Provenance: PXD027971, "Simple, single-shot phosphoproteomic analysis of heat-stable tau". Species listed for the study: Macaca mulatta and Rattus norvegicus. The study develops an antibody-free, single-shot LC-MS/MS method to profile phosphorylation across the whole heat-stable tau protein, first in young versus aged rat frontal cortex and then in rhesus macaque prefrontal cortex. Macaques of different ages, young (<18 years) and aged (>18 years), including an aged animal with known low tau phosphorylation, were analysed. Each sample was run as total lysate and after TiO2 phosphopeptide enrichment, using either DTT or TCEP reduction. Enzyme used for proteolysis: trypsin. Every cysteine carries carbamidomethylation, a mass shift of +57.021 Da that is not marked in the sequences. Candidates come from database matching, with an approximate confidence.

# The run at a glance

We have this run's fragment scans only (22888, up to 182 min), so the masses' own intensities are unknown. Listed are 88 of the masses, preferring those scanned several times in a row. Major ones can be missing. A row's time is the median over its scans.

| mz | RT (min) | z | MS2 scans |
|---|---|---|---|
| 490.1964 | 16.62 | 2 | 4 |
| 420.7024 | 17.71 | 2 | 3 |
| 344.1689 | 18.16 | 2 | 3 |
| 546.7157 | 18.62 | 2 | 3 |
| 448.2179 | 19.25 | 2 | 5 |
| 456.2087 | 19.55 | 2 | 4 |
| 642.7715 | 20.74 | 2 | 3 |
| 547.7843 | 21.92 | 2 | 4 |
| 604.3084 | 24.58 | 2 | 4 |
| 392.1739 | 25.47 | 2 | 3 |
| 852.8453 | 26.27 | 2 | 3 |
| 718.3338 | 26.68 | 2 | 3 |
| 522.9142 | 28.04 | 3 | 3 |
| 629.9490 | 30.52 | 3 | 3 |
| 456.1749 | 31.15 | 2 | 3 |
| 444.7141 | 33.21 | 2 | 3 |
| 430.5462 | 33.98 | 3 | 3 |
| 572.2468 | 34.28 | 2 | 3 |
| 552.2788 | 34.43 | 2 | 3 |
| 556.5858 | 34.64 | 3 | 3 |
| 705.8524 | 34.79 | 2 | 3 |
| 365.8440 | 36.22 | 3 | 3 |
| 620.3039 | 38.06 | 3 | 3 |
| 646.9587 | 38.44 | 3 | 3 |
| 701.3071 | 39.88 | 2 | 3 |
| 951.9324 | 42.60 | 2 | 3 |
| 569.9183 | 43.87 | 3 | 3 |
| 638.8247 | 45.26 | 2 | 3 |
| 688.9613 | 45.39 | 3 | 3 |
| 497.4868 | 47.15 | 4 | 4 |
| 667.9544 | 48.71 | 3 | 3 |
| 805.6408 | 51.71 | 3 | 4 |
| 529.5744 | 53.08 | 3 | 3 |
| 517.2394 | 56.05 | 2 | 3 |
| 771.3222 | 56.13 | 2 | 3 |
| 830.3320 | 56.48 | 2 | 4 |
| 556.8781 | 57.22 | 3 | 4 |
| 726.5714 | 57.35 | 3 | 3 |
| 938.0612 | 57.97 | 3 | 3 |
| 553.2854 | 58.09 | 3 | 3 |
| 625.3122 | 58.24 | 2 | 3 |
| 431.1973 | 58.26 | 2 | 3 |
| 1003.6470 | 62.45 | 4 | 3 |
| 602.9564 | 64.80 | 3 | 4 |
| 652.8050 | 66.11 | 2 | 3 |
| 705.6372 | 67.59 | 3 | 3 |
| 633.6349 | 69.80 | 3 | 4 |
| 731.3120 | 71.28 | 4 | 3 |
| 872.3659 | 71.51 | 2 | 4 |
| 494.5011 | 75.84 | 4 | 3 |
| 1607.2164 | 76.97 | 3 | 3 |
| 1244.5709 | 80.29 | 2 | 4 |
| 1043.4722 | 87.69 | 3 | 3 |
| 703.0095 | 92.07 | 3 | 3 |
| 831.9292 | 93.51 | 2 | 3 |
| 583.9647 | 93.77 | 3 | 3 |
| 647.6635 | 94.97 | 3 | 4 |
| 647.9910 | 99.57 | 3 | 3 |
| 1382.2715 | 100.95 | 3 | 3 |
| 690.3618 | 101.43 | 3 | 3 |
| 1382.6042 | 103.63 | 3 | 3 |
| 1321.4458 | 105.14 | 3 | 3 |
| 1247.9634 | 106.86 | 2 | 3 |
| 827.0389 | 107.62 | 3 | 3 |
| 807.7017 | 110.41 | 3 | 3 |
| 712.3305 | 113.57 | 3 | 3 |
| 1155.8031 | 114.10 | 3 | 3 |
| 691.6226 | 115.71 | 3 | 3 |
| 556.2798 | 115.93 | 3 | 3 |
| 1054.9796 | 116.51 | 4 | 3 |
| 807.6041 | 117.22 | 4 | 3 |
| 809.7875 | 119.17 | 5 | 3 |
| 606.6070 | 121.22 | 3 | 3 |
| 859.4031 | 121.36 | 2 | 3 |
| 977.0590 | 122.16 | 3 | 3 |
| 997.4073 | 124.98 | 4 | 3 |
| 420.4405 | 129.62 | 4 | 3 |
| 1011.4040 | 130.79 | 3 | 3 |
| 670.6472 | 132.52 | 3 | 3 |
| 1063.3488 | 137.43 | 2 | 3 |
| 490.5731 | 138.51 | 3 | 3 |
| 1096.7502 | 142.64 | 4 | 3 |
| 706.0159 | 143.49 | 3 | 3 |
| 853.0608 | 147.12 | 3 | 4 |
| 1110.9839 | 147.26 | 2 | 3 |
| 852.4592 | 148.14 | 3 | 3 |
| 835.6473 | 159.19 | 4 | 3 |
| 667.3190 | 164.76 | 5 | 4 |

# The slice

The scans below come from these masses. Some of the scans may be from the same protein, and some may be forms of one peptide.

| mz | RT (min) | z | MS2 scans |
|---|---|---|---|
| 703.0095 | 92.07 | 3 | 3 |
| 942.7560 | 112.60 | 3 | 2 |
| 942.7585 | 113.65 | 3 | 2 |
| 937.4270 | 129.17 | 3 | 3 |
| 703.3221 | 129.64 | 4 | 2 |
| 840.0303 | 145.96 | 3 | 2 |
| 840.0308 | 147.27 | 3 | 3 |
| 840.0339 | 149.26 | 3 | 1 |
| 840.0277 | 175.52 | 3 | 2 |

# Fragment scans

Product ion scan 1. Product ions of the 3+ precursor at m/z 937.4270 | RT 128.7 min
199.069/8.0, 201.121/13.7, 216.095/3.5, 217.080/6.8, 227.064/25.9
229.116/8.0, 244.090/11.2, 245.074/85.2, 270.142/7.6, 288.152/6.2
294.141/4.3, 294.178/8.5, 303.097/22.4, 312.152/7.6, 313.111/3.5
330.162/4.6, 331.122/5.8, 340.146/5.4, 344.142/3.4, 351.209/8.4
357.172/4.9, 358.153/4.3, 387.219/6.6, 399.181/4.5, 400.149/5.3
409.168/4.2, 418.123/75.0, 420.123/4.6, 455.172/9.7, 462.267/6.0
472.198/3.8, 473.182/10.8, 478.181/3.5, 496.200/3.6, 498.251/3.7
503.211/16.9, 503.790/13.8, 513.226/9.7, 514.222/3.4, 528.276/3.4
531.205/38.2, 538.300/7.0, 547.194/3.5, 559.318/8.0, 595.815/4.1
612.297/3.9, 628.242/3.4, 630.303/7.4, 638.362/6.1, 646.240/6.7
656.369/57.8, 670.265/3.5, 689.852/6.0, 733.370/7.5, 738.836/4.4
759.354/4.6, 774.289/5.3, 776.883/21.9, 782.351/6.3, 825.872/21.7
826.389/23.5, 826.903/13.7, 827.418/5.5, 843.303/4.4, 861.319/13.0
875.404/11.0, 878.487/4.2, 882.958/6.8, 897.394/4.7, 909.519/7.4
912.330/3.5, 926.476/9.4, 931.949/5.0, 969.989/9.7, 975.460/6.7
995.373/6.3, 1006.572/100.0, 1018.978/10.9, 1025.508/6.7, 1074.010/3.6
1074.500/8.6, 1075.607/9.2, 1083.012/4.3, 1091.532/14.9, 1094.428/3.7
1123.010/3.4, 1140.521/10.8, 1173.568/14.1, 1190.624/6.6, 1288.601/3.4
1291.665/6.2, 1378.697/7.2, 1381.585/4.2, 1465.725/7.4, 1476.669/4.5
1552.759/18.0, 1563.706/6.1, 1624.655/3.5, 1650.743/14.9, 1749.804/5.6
Proposed peptides: {"[+42.0106]-MEDIDQSSLVSSSTDS[+79.9663]PPRPPPAFK": "99%"}
From: Reticulon-4 (Rtn4, Q9JK11, Rattus norvegicus)
Peaks accounted for: 199.069: int. TD-H2O; 201.121: int. SL; 216.095: int. QS; 217.080: int. TD; 227.064: int. ED-H2O; 229.116: int. DI; 244.090: int. DQ; 245.074: int. ED; 270.142: int. SSL-H2O; 288.152: int. SSL; 294.178: y2; 303.097: b2; 313.111: int. DQS-H2O; 331.122: int. DQS; 344.142: int. DID; 351.209: int. PPR; 357.172: int. IDQ; 387.219: int. SSLV; 418.123: b3; 462.267: y4; 472.198: int. DIDQ; 473.182: int. EDID; 503.211: a4; 503.790: y9^2; 531.205: b4; 538.300: y10-H3PO4^2; 559.318: y5; 595.815: y11-H3PO4^2; 656.369: y6; 689.852: y13-H3PO4^2; 733.370: y14-H3PO4^2; 738.836: y13^2; 774.289: b6; 776.883: y15-H3PO4^2; 782.351: y14^2; 825.872: y15^2; 843.303: b7-H2O; 861.319: b7; 875.404: y16^2; 882.958: y17-H3PO4^2; 909.519: y8; 926.476: y18-H3PO4^2; 931.949: y17^2; 969.989: y19-H3PO4^2; 975.460: y18^2; 1006.572: y9; 1018.978: y19^2; 1074.010: y20-H2O^2; 1074.500: y20-NH3^2; 1083.012: y20^2; 1091.532: y21-H3PO4^2; 1140.521: y21^2; 1173.568: y10; 1190.624: y11-H3PO4; 1288.601: y11; 1291.665: y12-H3PO4; 1378.697: y13-H3PO4; 1465.725: y14-H3PO4; 1476.669: y13; 1552.759: y15-H3PO4; 1563.706: y14; 1650.743: y15; 1749.804: y16

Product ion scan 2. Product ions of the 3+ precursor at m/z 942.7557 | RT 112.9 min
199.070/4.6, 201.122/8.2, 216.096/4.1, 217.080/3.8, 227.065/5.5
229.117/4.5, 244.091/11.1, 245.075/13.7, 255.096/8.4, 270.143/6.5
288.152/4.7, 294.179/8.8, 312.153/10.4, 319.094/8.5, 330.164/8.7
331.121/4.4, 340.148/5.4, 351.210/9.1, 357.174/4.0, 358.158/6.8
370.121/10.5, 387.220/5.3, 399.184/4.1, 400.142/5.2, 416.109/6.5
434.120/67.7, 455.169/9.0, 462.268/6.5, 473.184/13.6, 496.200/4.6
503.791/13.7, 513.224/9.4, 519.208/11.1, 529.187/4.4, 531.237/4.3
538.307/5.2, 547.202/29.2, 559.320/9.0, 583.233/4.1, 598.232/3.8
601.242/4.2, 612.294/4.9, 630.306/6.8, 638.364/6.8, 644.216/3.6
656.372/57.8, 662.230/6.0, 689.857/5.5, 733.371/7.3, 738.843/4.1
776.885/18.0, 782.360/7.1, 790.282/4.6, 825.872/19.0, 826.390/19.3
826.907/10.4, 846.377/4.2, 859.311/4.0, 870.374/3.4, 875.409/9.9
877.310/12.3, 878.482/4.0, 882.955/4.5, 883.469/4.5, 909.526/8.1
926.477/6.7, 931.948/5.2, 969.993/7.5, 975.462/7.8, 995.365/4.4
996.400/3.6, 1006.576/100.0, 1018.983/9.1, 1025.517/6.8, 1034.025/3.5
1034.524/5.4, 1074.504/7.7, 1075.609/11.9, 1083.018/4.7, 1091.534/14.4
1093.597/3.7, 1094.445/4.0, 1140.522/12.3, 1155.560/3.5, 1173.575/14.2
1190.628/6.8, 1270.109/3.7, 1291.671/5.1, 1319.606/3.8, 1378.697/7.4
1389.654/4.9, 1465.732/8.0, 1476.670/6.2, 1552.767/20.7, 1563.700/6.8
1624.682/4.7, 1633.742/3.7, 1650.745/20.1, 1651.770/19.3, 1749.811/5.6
Compared with scan 1, this peptide measures about 15.99 Da heavier. Shared peaks include that scan's y15^2, y16, y16^2, y17^2, y18^2, y19^2, y20^2 and y21^2. Moved by the same mass: that scan's b3 to 434.120, b4 to 547.202, b6 to 790.282, b7 to 877.310.
Proposed peptides: {"[+42.0106]-M[+15.9949]EDIDQSSLVSSSTDS[+79.9663]PPRPPPAFK": "99%"}
From: Reticulon-4 (Rtn4, Q9JK11, Rattus norvegicus)
Peaks accounted for: 199.070: int. TD-H2O; 201.122: int. SL; 216.096: int. QS; 217.080: int. TD; 227.065: int. ED-H2O; 229.117: int. DI; 244.091: int. DQ; 245.075: int. ED; 255.096: b2-CH4SO; 270.143: int. SSL-H2O; 288.152: int. SSL; 294.179: y2; 319.094: b2; 331.121: int. DQS; 340.148: int. EDI-H2O; 351.210: int. PPR; 357.174: int. IDQ; 358.158: int. EDI; 370.121: b3-CH4SO; 387.220: int. SSLV; 416.109: b3-H2O; 434.120: b3; 462.268: y4; 473.184: int. EDID; 503.791: y9^2; 519.208: a4; 529.187: b4-H2O; 538.307: y10-H3PO4^2; 547.202: b4; 559.320: y5; 598.232: b5-CH4SO; 644.216: b5-H2O; 656.372: y6; 662.230: b5; 689.857: y13-H3PO4^2; 733.371: y14-H3PO4^2; 738.843: y13^2; 776.885: y15-H3PO4^2; 782.360: y14^2; 790.282: b6; 825.872: y15^2; 859.311: b7-H2O; 875.409: y16^2; 877.310: b7; 882.955: y17-H3PO4^2; 909.526: y8; 926.477: y18-H3PO4^2; 931.948: y17^2; 969.993: y19-H3PO4^2; 975.462: y18^2; 1006.576: y9; 1018.983: y19^2; 1034.025: y20-H3PO4^2; 1034.524: y20-H3PO4^2+i; 1074.504: y20-NH3^2; 1075.609: y10-H3PO4; 1083.018: y20^2; 1091.534: y21-H3PO4^2; 1140.522: y21^2; 1155.560: y10-H2O; 1173.575: y10; 1190.628: y11-H3PO4; 1270.109: y24-H3PO4^2; 1291.671: y12-H3PO4; 1378.697: y13-H3PO4; 1389.654: y12; 1465.732: y14-H3PO4; 1476.670: y13; 1552.767: y15-H3PO4; 1563.700: y14; 1650.745: y15; 1749.811: y16

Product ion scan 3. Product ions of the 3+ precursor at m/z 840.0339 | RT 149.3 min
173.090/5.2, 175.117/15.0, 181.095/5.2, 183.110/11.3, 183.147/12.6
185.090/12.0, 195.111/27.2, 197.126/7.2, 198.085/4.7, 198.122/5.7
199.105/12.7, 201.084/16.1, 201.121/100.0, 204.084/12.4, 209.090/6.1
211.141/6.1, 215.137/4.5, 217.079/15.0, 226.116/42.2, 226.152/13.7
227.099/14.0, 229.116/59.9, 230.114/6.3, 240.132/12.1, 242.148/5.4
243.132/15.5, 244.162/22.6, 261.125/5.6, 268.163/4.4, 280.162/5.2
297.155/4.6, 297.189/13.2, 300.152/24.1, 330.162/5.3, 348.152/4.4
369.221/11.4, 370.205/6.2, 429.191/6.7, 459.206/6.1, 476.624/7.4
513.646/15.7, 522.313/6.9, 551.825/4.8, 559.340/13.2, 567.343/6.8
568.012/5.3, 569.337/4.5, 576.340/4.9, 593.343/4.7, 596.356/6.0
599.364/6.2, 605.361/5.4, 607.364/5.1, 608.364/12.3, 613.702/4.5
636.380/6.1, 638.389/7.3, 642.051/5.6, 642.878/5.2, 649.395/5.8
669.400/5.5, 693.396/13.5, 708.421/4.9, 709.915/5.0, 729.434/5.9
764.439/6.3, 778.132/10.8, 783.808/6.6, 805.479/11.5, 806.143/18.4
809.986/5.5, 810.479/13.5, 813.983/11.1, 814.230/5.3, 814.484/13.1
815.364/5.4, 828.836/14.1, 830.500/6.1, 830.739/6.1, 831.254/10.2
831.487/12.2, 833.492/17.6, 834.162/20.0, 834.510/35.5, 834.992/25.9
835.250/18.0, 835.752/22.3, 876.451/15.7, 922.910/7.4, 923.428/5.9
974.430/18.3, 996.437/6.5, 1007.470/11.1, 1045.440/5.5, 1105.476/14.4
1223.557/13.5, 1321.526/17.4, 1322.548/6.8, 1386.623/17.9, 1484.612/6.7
Proposed peptides: {"DLAEFSELEYSEMGSSFKGS[+79.9663]PK": "90%", "DLAEFSELEYSEMGSS[+79.9663]FKGSPK": "5%"}
From: Reticulon-4 (Rtn4, Q9JK11, Rattus norvegicus)
Peaks accounted for (best match): 201.121: a2; 226.152: y2-H2O; 229.116: b2; 244.162: y2; 300.152: b3; 330.162: int. SEL; 348.152: int. AEF; 370.205: y4-H3PO4; 429.191: b4; 459.206: y8^2; 876.451: y9-H3PO4; 922.910: y17-H3PO4^2; 974.430: y9; 996.437: y18-H3PO4^2; 1007.470: y10-H3PO4; 1045.440: y18^2; 1105.476: y10; 1223.557: y12-H3PO4; 1321.526: y12; 1386.623: y13-H3PO4; 1484.612: y13

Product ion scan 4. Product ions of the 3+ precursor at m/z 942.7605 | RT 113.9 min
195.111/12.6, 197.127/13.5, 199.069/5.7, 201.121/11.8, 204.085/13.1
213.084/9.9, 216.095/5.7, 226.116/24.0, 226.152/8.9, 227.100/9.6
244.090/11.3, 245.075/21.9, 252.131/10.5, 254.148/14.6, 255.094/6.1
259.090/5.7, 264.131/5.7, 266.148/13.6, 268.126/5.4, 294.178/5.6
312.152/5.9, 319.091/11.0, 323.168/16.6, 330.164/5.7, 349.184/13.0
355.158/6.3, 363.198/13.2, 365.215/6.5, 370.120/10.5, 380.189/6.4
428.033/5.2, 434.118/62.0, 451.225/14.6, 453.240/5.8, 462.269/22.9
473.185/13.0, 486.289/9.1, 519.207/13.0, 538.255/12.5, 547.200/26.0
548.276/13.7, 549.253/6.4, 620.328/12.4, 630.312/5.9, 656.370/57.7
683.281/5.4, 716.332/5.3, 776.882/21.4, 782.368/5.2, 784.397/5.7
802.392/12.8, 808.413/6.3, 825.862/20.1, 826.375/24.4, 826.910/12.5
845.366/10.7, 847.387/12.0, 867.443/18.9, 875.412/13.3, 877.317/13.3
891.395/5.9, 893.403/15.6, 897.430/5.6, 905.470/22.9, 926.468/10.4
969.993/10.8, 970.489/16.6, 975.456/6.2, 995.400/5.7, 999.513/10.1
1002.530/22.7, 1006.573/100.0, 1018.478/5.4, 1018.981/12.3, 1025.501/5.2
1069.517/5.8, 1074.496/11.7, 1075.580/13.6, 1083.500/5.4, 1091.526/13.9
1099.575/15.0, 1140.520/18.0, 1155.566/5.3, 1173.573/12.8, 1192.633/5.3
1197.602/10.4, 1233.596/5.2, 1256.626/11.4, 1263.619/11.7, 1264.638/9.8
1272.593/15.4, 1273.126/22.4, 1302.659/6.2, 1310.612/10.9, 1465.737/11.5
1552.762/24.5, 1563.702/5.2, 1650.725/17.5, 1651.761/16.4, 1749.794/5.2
The same precursor as scan 2. Recurring here: that scan's y14^2, y15, y15^2, y16, y16^2, y18^2, y19^2 and y21^2.
Proposed peptides: {"[+42.0106]-M[+15.9949]EDIDQSSLVSSSTDS[+79.9663]PPRPPPAFK": "98%"}
From: Reticulon-4 (Rtn4, Q9JK11, Rattus norvegicus)
Peaks accounted for: 255.094: b2-CH4SO; 266.148: int. PPA; 294.178: y2; 319.091: b2; 363.198: int. PPPA; 365.215: y3; 370.120: b3-CH4SO; 434.118: b3; 462.269: y4; 473.185: int. EDID; 519.207: a4; 547.200: b4; 656.370: y6; 776.882: y15-H3PO4^2; 782.368: y14^2; 825.862: y15^2; 875.412: y16^2; 877.317: b7; 926.468: y18-H3PO4^2; 969.993: y19-H3PO4^2; 970.489: y19-H3PO4^2+i; 975.456: y18^2; 1006.573: y9; 1018.981: y19^2; 1074.496: y20-NH3^2; 1075.580: y10-H3PO4; 1091.526: y21-H3PO4^2; 1140.520: y21^2; 1155.566: y10-H2O; 1173.573: y10; 1465.737: y14-H3PO4; 1552.762: y15-H3PO4; 1563.702: y14; 1650.725: y15; 1749.794: y16

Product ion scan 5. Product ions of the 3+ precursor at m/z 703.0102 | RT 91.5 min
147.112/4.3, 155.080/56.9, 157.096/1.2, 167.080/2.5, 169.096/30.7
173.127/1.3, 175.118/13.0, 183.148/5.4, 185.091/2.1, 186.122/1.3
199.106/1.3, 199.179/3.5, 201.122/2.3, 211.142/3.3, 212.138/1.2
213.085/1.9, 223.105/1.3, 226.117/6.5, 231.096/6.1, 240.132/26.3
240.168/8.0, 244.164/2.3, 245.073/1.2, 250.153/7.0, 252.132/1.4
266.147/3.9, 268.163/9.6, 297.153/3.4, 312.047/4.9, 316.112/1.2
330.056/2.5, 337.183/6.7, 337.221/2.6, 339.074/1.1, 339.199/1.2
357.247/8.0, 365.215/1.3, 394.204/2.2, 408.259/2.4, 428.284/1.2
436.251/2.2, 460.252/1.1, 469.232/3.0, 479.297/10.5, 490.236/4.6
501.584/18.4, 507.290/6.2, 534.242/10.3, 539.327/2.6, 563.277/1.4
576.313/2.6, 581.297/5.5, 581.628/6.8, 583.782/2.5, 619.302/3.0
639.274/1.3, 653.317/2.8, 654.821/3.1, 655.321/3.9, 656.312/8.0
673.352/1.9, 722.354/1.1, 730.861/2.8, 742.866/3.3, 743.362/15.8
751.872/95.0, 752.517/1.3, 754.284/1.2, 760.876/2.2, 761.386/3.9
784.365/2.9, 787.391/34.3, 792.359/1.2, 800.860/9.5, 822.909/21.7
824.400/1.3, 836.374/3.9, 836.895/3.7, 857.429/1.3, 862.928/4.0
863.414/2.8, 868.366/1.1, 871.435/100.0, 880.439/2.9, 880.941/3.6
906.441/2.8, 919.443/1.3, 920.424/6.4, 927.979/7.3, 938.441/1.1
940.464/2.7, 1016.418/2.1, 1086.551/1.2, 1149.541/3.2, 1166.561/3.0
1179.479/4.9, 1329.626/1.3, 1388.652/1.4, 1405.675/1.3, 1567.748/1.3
Proposed peptides: {"GPLPAAPPAAPERQPS[+79.9663]WER": "99%"}
From: Reticulon-4 (Rtn4, Q9JK11, Rattus norvegicus)
Peaks accounted for: 155.080: b2; 169.096: int. PA; 175.118: y1; 183.148: int. PL-CO; 211.142: int. PL; 226.117: int. QP; 240.132: int. PAA; 240.168: a3; 250.153: b3-H2O; 266.147: int. APP; 268.163: b3; 337.183: int. PAAP; 337.221: a4; 365.215: b4; 408.259: a5; 436.251: b5; 479.297: a6; 490.236: y3; 507.290: b6; 563.277: int. PPAAPE; 583.782: y9-H3PO4^2; 619.302: y10-H3PO4^2; 654.821: y11-H3PO4^2; 655.321: y11-H3PO4^2+i; 656.312: y5-H3PO4; 751.872: y13-H3PO4^2; 754.284: y5; 784.365: y6-H3PO4; 787.391: y14-H3PO4^2; 800.860: y13^2; 822.909: y15-H3PO4^2; 836.374: y14^2; 871.435: y16-H3PO4^2; 920.424: y16^2; 927.979: y17-H3PO4^2; 940.464: y7-H3PO4; 1166.561: y9-H3PO4; 1405.675: y12-H3PO4

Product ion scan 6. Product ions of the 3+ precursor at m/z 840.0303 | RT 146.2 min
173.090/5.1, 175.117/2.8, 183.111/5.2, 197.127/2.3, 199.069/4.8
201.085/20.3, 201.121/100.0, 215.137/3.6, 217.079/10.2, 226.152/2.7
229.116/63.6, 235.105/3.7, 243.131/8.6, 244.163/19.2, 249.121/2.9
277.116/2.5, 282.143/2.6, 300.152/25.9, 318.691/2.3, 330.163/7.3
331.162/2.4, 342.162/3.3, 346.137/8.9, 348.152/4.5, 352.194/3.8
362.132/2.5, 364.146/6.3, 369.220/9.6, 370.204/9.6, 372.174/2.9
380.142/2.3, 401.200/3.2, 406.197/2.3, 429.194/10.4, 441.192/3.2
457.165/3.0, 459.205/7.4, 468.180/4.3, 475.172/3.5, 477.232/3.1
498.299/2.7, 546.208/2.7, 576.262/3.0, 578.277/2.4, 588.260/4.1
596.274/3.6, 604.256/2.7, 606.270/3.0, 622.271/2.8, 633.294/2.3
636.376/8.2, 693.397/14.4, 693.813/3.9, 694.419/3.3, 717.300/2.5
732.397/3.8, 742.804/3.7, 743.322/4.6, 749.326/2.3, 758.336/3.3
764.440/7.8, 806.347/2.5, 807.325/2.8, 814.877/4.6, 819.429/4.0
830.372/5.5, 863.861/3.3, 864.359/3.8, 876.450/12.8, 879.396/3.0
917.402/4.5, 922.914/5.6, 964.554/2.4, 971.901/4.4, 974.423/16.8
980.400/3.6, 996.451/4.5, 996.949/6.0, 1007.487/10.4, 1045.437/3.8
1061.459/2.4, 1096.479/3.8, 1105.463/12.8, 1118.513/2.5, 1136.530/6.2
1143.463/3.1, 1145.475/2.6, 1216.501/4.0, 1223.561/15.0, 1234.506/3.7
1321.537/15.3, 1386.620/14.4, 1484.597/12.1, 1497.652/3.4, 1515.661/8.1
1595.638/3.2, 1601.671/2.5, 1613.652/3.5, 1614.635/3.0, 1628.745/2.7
The same precursor as scan 3, but 3 min earlier. Shared peaks include that scan's b4, y2, y8^2, y9, y10, y12, y13 and y18^2.
Proposed peptides: {"DLAEFSELEYSEMGSSFKGS[+79.9663]PK": "99%"}
From: Reticulon-4 (Rtn4, Q9JK11, Rattus norvegicus)
Peaks accounted for: 173.090: int. AE-CO; 199.069: int. SE-H2O; 201.085: int. AE; 201.121: a2; 215.137: int. EL-CO; 217.079: int. SE; 226.152: y2-H2O; 229.116: b2; 235.105: int. FS; 243.131: int. EL; 244.163: y2; 249.121: int. EF-CO; 277.116: int. EF; 282.143: b3-H2O; 300.152: b3; 330.163: int. SEL; 346.137: int. EFS-H2O; 348.152: int. AEF; 362.132: int. EYS-H2O; 364.146: int. EFS; 370.204: y4-H3PO4; 372.174: y6^2; 380.142: int. EYS; 401.200: a4; 429.194: b4; 459.205: y8^2; 468.180: y4; 477.232: int. FSEL; 498.299: y5-H3PO4; 576.262: b5; 596.274: y5; 693.813: y13-H3PO4^2; 732.397: y7-H3PO4; 742.804: y13^2; 758.336: y14-H3PO4^2; 807.325: y14^2; 814.877: y15-H3PO4^2; 819.429: y8-H3PO4; 830.372: y7; 863.861: y15^2; 864.359: y15^2+i; 876.450: y9-H3PO4; 879.396: y16-H3PO4^2; 917.402: y8; 922.914: y17-H3PO4^2; 971.901: y17^2; 974.423: y9; 996.451: y18-H3PO4^2; 996.949: y18-H3PO4^2+i; 1007.487: y10-H3PO4; 1045.437: y18^2; 1096.479: y20-H3PO4^2; 1105.463: y10; 1136.530: y11-H3PO4; 1145.475: y20^2; 1216.501: y11-H2O; 1223.561: y12-H3PO4; 1234.506: y11; 1321.537: y12; 1386.620: y13-H3PO4; 1484.597: y13; 1515.661: y14-H3PO4; 1595.638: y14-H2O; 1613.652: y14; 1628.745: y15-H3PO4

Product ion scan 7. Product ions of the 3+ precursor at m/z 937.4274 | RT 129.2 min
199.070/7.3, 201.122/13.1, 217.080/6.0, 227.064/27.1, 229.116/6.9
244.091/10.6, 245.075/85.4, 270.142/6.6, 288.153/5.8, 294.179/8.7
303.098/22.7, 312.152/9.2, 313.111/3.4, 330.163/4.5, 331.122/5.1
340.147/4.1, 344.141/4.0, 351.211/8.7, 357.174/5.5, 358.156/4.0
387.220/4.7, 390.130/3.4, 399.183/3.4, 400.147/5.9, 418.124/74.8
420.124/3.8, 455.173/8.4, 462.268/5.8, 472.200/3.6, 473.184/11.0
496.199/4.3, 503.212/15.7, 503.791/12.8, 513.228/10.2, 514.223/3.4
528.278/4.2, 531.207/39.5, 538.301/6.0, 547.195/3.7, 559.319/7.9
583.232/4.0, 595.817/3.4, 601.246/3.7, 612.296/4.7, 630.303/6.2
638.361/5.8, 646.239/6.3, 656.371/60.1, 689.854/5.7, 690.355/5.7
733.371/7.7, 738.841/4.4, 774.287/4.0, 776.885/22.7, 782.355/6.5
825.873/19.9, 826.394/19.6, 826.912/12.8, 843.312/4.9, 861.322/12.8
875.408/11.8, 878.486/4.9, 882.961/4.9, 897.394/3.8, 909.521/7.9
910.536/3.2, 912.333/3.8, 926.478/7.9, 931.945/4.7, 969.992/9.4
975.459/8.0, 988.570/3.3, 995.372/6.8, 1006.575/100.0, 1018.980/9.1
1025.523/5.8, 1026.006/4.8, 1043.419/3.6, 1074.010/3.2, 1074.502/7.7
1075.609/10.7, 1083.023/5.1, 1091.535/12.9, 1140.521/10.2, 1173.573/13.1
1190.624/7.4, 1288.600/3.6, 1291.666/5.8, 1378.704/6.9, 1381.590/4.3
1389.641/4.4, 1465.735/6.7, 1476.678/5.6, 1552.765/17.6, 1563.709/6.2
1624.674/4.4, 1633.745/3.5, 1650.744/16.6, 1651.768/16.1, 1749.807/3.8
Same precursor as scan 1. Shared peaks include that scan's y15, y15^2, y16, y16^2, y17^2, y18^2, y19^2 and y21^2.
Proposed peptides: {"[+42.0106]-MEDIDQSSLVSSSTDS[+79.9663]PPRPPPAFK": "99%"}
From: Reticulon-4 (Rtn4, Q9JK11, Rattus norvegicus)
Peaks accounted for: 199.070: int. TD-H2O; 201.122: int. SL; 217.080: int. TD; 227.064: int. ED-H2O; 229.116: int. DI; 244.091: int. DQ; 245.075: int. ED; 270.142: int. SSL-H2O; 288.153: int. SSL; 294.179: y2; 303.098: b2; 313.111: int. DQS-H2O; 331.122: int. DQS; 340.147: int. EDI-H2O; 344.141: int. DID; 351.211: int. PPR; 357.174: int. IDQ; 358.156: int. EDI; 387.220: int. SSLV; 390.130: a3; 418.124: b3; 462.268: y4; 472.200: int. DIDQ; 473.184: int. EDID; 503.212: a4; 503.791: y9^2; 531.207: b4; 538.301: y10-H3PO4^2; 559.319: y5; 595.817: y11-H3PO4^2; 646.239: b5; 656.371: y6; 689.854: y13-H3PO4^2; 690.355: y13-H3PO4^2+i; 733.371: y14-H3PO4^2; 738.841: y13^2; 774.287: b6; 776.885: y15-H3PO4^2; 782.355: y14^2; 825.873: y15^2; 843.312: b7-H2O; 861.322: b7; 875.408: y16^2; 882.961: y17-H3PO4^2; 909.521: y8; 926.478: y18-H3PO4^2; 931.945: y17^2; 969.992: y19-H3PO4^2; 975.459: y18^2; 1006.575: y9; 1018.980: y19^2; 1043.419: b9-H2O; 1074.010: y20-H2O^2; 1074.502: y20-NH3^2; 1091.535: y21-H3PO4^2; 1140.521: y21^2; 1173.573: y10; 1190.624: y11-H3PO4; 1288.600: y11; 1291.666: y12-H3PO4; 1378.704: y13-H3PO4; 1389.641: y12; 1465.735: y14-H3PO4; 1476.678: y13; 1552.765: y15-H3PO4; 1563.709: y14; 1650.744: y15; 1749.807: y16

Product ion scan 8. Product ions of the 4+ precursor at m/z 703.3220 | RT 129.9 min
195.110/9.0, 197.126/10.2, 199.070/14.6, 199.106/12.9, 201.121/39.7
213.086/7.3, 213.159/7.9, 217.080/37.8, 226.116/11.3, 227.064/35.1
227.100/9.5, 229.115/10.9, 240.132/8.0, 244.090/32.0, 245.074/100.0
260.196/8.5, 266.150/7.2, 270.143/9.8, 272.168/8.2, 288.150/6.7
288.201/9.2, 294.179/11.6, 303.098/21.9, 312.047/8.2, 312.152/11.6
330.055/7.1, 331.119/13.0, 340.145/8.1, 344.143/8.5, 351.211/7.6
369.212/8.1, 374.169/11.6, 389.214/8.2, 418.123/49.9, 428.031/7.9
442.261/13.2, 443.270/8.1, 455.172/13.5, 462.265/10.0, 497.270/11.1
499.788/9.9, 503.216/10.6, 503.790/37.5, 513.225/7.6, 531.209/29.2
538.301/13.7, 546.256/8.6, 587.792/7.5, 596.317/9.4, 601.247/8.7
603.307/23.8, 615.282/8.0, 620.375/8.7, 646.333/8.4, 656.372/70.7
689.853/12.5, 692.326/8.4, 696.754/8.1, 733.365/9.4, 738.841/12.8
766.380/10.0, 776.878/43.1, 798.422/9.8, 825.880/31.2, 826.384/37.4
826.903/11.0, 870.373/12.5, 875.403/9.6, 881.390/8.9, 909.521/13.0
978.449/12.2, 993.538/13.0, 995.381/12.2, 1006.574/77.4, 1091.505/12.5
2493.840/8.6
Same neutral mass as scan 1, at another charge. Recurring here: that scan's y4, y6, y8, y9, y9^2, y13^2, y15^2 and y16^2.
Proposed peptides: {"[+42.0106]-MEDIDQSSLVSSSTDS[+79.9663]PPRPPPAFK": "98%"}
From: Reticulon-4 (Rtn4, Q9JK11, Rattus norvegicus)
Peaks accounted for: 266.150: int. PPA; 294.179: y2; 303.098: b2; 331.119: int. DQS; 344.143: int. DID; 351.211: int. PPR; 418.123: b3; 462.265: y4; 503.790: y9^2; 531.209: b4; 538.301: y10-H3PO4^2; 646.333: y12-H3PO4^2; 656.372: y6; 689.853: y13-H3PO4^2; 733.365: y14-H3PO4^2; 738.841: y13^2; 776.878: y15-H3PO4^2; 825.880: y15^2; 826.384: y15^2+i; 875.403: y16^2; 909.521: y8; 1006.574: y9

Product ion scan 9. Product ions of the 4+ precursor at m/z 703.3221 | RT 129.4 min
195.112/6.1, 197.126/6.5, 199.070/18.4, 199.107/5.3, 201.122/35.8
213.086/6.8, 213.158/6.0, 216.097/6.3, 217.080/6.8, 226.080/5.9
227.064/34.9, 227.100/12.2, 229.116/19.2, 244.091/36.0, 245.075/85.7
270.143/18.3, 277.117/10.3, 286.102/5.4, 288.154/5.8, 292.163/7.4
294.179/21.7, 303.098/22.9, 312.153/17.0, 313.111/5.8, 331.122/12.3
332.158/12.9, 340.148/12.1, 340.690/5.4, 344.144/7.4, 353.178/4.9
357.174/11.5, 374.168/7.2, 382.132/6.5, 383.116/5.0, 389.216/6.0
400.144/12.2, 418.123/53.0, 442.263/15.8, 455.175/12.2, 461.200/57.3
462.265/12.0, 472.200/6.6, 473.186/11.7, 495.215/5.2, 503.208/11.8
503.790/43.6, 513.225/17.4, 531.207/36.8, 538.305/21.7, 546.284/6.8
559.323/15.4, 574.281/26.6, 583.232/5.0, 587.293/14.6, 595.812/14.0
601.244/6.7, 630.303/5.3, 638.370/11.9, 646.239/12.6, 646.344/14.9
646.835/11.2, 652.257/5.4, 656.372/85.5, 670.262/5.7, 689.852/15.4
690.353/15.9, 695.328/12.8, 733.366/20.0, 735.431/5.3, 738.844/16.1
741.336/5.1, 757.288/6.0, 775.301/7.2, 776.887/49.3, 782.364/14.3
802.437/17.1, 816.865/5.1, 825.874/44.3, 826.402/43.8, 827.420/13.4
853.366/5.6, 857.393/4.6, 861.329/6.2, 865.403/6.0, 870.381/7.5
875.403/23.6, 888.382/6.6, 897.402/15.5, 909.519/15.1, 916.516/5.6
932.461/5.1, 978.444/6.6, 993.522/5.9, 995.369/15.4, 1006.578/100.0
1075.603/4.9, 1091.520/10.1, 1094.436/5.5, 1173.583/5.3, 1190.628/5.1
Same neutral mass as scan 1, in a different charge state. Shared peaks include scan 1's y8, y9, y9^2, y10, y13^2, y14^2, y15^2 and y16^2.
Proposed peptides: {"[+42.0106]-MEDIDQSSLVSSSTDS[+79.9663]PPRPPPAFK": "99%"}
From: Reticulon-4 (Rtn4, Q9JK11, Rattus norvegicus)
Peaks accounted for: 195.112: int. PP; 199.070: int. TD-H2O; 201.122: int. SL; 213.158: int. LV; 216.097: int. QS; 217.080: int. TD; 227.064: int. ED-H2O; 229.116: int. DI; 244.091: int. DQ; 245.075: int. ED; 270.143: int. SSL-H2O; 288.154: int. SSL; 292.163: int. PPP; 294.179: y2; 303.098: b2; 313.111: int. DQS-H2O; 331.122: int. DQS; 344.144: int. DID; 357.174: int. IDQ; 418.123: b3; 462.265: y4; 472.200: int. DIDQ; 473.186: int. EDID; 503.790: y9^2; 531.207: b4; 538.305: y10-H3PO4^2; 559.323: y5; 587.293: y10^2; 595.812: y11-H3PO4^2; 646.239: b5; 646.344: y12-H3PO4^2; 656.372: y6; 689.852: y13-H3PO4^2; 690.353: y13-H3PO4^2+i; 695.328: y12^2; 733.366: y14-H3PO4^2; 738.844: y13^2; 776.887: y15-H3PO4^2; 782.364: y14^2; 816.865: y15-H2O^2; 825.874: y15^2; 861.329: b7; 875.403: y16^2; 909.519: y8; 1006.578: y9; 1075.603: y10-H3PO4; 1091.520: y21-H3PO4^2; 1173.583: y10; 1190.628: y11-H3PO4

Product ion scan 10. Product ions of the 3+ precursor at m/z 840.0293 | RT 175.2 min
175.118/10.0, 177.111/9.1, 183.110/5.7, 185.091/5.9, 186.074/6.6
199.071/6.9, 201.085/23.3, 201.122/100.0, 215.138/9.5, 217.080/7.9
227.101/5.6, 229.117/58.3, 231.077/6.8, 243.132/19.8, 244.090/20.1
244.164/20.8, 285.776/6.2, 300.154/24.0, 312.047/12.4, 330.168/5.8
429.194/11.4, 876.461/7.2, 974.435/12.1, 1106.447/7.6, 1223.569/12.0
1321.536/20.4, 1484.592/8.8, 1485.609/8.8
Same precursor as scan 6, but 29 min later. The peaks in common include scan 6's b2, b3, b4, y2, y9, y12 and y13.
Proposed peptides: {"DLAEFSELEYSEMGSSFKGS[+79.9663]PK": "65%", "DLAEFSELEYSEMGSS[+79.9663]FKGSPK": "15%", "DLAEFSELEYSEMGS[+79.9663]SFKGSPK": "10%"}
From: Reticulon-4 (Rtn4, Q9JK11, Rattus norvegicus)
Peaks accounted for (best match): 199.071: int. SE-H2O; 201.085: int. AE; 201.122: a2; 215.138: int. EL-CO; 217.080: int. SE; 229.117: b2; 243.132: int. EL; 244.164: y2; 300.154: b3; 429.194: b4; 876.461: y9-H3PO4; 974.435: y9; 1223.569: y12-H3PO4; 1321.536: y12; 1484.592: y13

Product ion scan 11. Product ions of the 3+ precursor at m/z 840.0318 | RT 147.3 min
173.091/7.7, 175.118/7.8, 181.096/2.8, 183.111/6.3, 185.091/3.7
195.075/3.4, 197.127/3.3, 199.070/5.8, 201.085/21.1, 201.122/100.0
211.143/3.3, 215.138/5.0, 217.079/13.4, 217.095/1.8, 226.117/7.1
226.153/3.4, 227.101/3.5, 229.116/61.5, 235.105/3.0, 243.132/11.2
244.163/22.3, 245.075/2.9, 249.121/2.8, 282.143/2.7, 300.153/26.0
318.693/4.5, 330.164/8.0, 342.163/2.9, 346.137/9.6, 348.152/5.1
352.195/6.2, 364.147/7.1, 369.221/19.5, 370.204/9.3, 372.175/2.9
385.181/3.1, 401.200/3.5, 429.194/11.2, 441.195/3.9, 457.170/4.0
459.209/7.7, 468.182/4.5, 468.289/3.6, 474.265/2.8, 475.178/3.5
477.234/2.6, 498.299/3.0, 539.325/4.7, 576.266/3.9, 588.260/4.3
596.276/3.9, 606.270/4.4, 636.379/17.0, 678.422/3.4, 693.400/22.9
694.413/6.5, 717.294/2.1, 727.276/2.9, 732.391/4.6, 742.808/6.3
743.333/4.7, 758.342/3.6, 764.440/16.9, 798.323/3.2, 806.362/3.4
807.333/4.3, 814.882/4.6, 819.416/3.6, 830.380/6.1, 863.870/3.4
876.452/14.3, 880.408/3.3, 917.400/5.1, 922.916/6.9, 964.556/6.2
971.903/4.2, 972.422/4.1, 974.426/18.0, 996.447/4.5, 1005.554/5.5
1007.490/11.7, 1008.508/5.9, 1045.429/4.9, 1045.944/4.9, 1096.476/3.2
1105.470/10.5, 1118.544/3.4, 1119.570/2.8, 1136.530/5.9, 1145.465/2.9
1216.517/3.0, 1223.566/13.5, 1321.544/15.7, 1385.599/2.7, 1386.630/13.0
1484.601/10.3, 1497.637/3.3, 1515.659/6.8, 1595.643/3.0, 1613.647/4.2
The same precursor as scan 6. Recurring here: that scan's y13, y13^2, y14, y14^2, y15^2, y17^2, y18^2 and y20^2.
Proposed peptides: {"DLAEFSELEYSEMGSSFKGS[+79.9663]PK": "99%"}
From: Reticulon-4 (Rtn4, Q9JK11, Rattus norvegicus)
Peaks accounted for: 173.091: int. AE-CO; 199.070: int. SE-H2O; 201.085: int. AE; 201.122: a2; 215.138: int. EL-CO; 217.079: int. SE; 217.095: int. FS-H2O; 226.153: y2-H2O; 229.116: b2; 235.105: int. FS; 243.132: int. EL; 244.163: y2; 282.143: b3-H2O; 300.153: b3; 330.164: int. SEL; 346.137: int. EFS-H2O; 348.152: int. AEF; 364.147: int. EFS; 370.204: y4-H3PO4; 372.175: y6^2; 401.200: a4; 429.194: b4; 459.209: y8^2; 468.182: y4; 477.234: int. FSEL; 498.299: y5-H3PO4; 576.266: b5; 596.276: y5; 732.391: y7-H3PO4; 742.808: y13^2; 743.333: y6; 758.342: y14-H3PO4^2; 798.323: y14-H2O^2; 807.333: y14^2; 814.882: y15-H3PO4^2; 819.416: y8-H3PO4; 830.380: y7; 863.870: y15^2; 876.452: y9-H3PO4; 917.400: y8; 922.916: y17-H3PO4^2; 971.903: y17^2; 974.426: y9; 996.447: y18-H3PO4^2; 1007.490: y10-H3PO4; 1045.429: y18^2; 1045.944: b19-NH3^2; 1096.476: y20-H3PO4^2; 1105.470: y10; 1136.530: y11-H3PO4; 1145.465: y20^2; 1216.517: y11-H2O; 1223.566: y12-H3PO4; 1321.544: y12; 1386.630: y13-H3PO4; 1484.601: y13; 1515.659: y14-H3PO4; 1595.643: y14-H2O; 1613.647: y14

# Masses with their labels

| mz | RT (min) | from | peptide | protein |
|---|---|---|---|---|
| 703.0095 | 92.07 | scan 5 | GPLPAAPPAAPERQPS[+79.9663]WER | Rtn4 |
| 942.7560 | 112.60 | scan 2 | [+42.0106]-M[+15.9949]EDIDQSSLVSSSTDS[+79.9663]PPRPPPAFK | Rtn4 |
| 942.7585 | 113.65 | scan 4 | [+42.0106]-M[+15.9949]EDIDQSSLVSSSTDS[+79.9663]PPRPPPAFK | Rtn4 |
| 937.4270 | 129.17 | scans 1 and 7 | [+42.0106]-MEDIDQSSLVSSSTDS[+79.9663]PPRPPPAFK | Rtn4 |
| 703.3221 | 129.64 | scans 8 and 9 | [+42.0106]-MEDIDQSSLVSSSTDS[+79.9663]PPRPPPAFK | Rtn4 |
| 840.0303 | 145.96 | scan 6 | DLAEFSELEYSEMGSSFKGS[+79.9663]PK | Rtn4 |
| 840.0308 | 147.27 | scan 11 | DLAEFSELEYSEMGSSFKGS[+79.9663]PK | Rtn4 |
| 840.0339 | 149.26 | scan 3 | DLAEFSELEYSEMGSSFKGS[+79.9663]PK (site uncertain) | Rtn4 |
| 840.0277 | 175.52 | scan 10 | DLAEFSELEYSEMGSSFKGS[+79.9663]PK (site uncertain) | Rtn4 |

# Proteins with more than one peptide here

- Scans 1, 2, 3, 4, 5, 6, 7, 8, 9, 10 and 11: 3 peptides of Reticulon-4 (Rtn4, Q9JK11, Rattus norvegicus). These scans cover residues 1-25, 92-110 and 276-297 of its 1163 residues.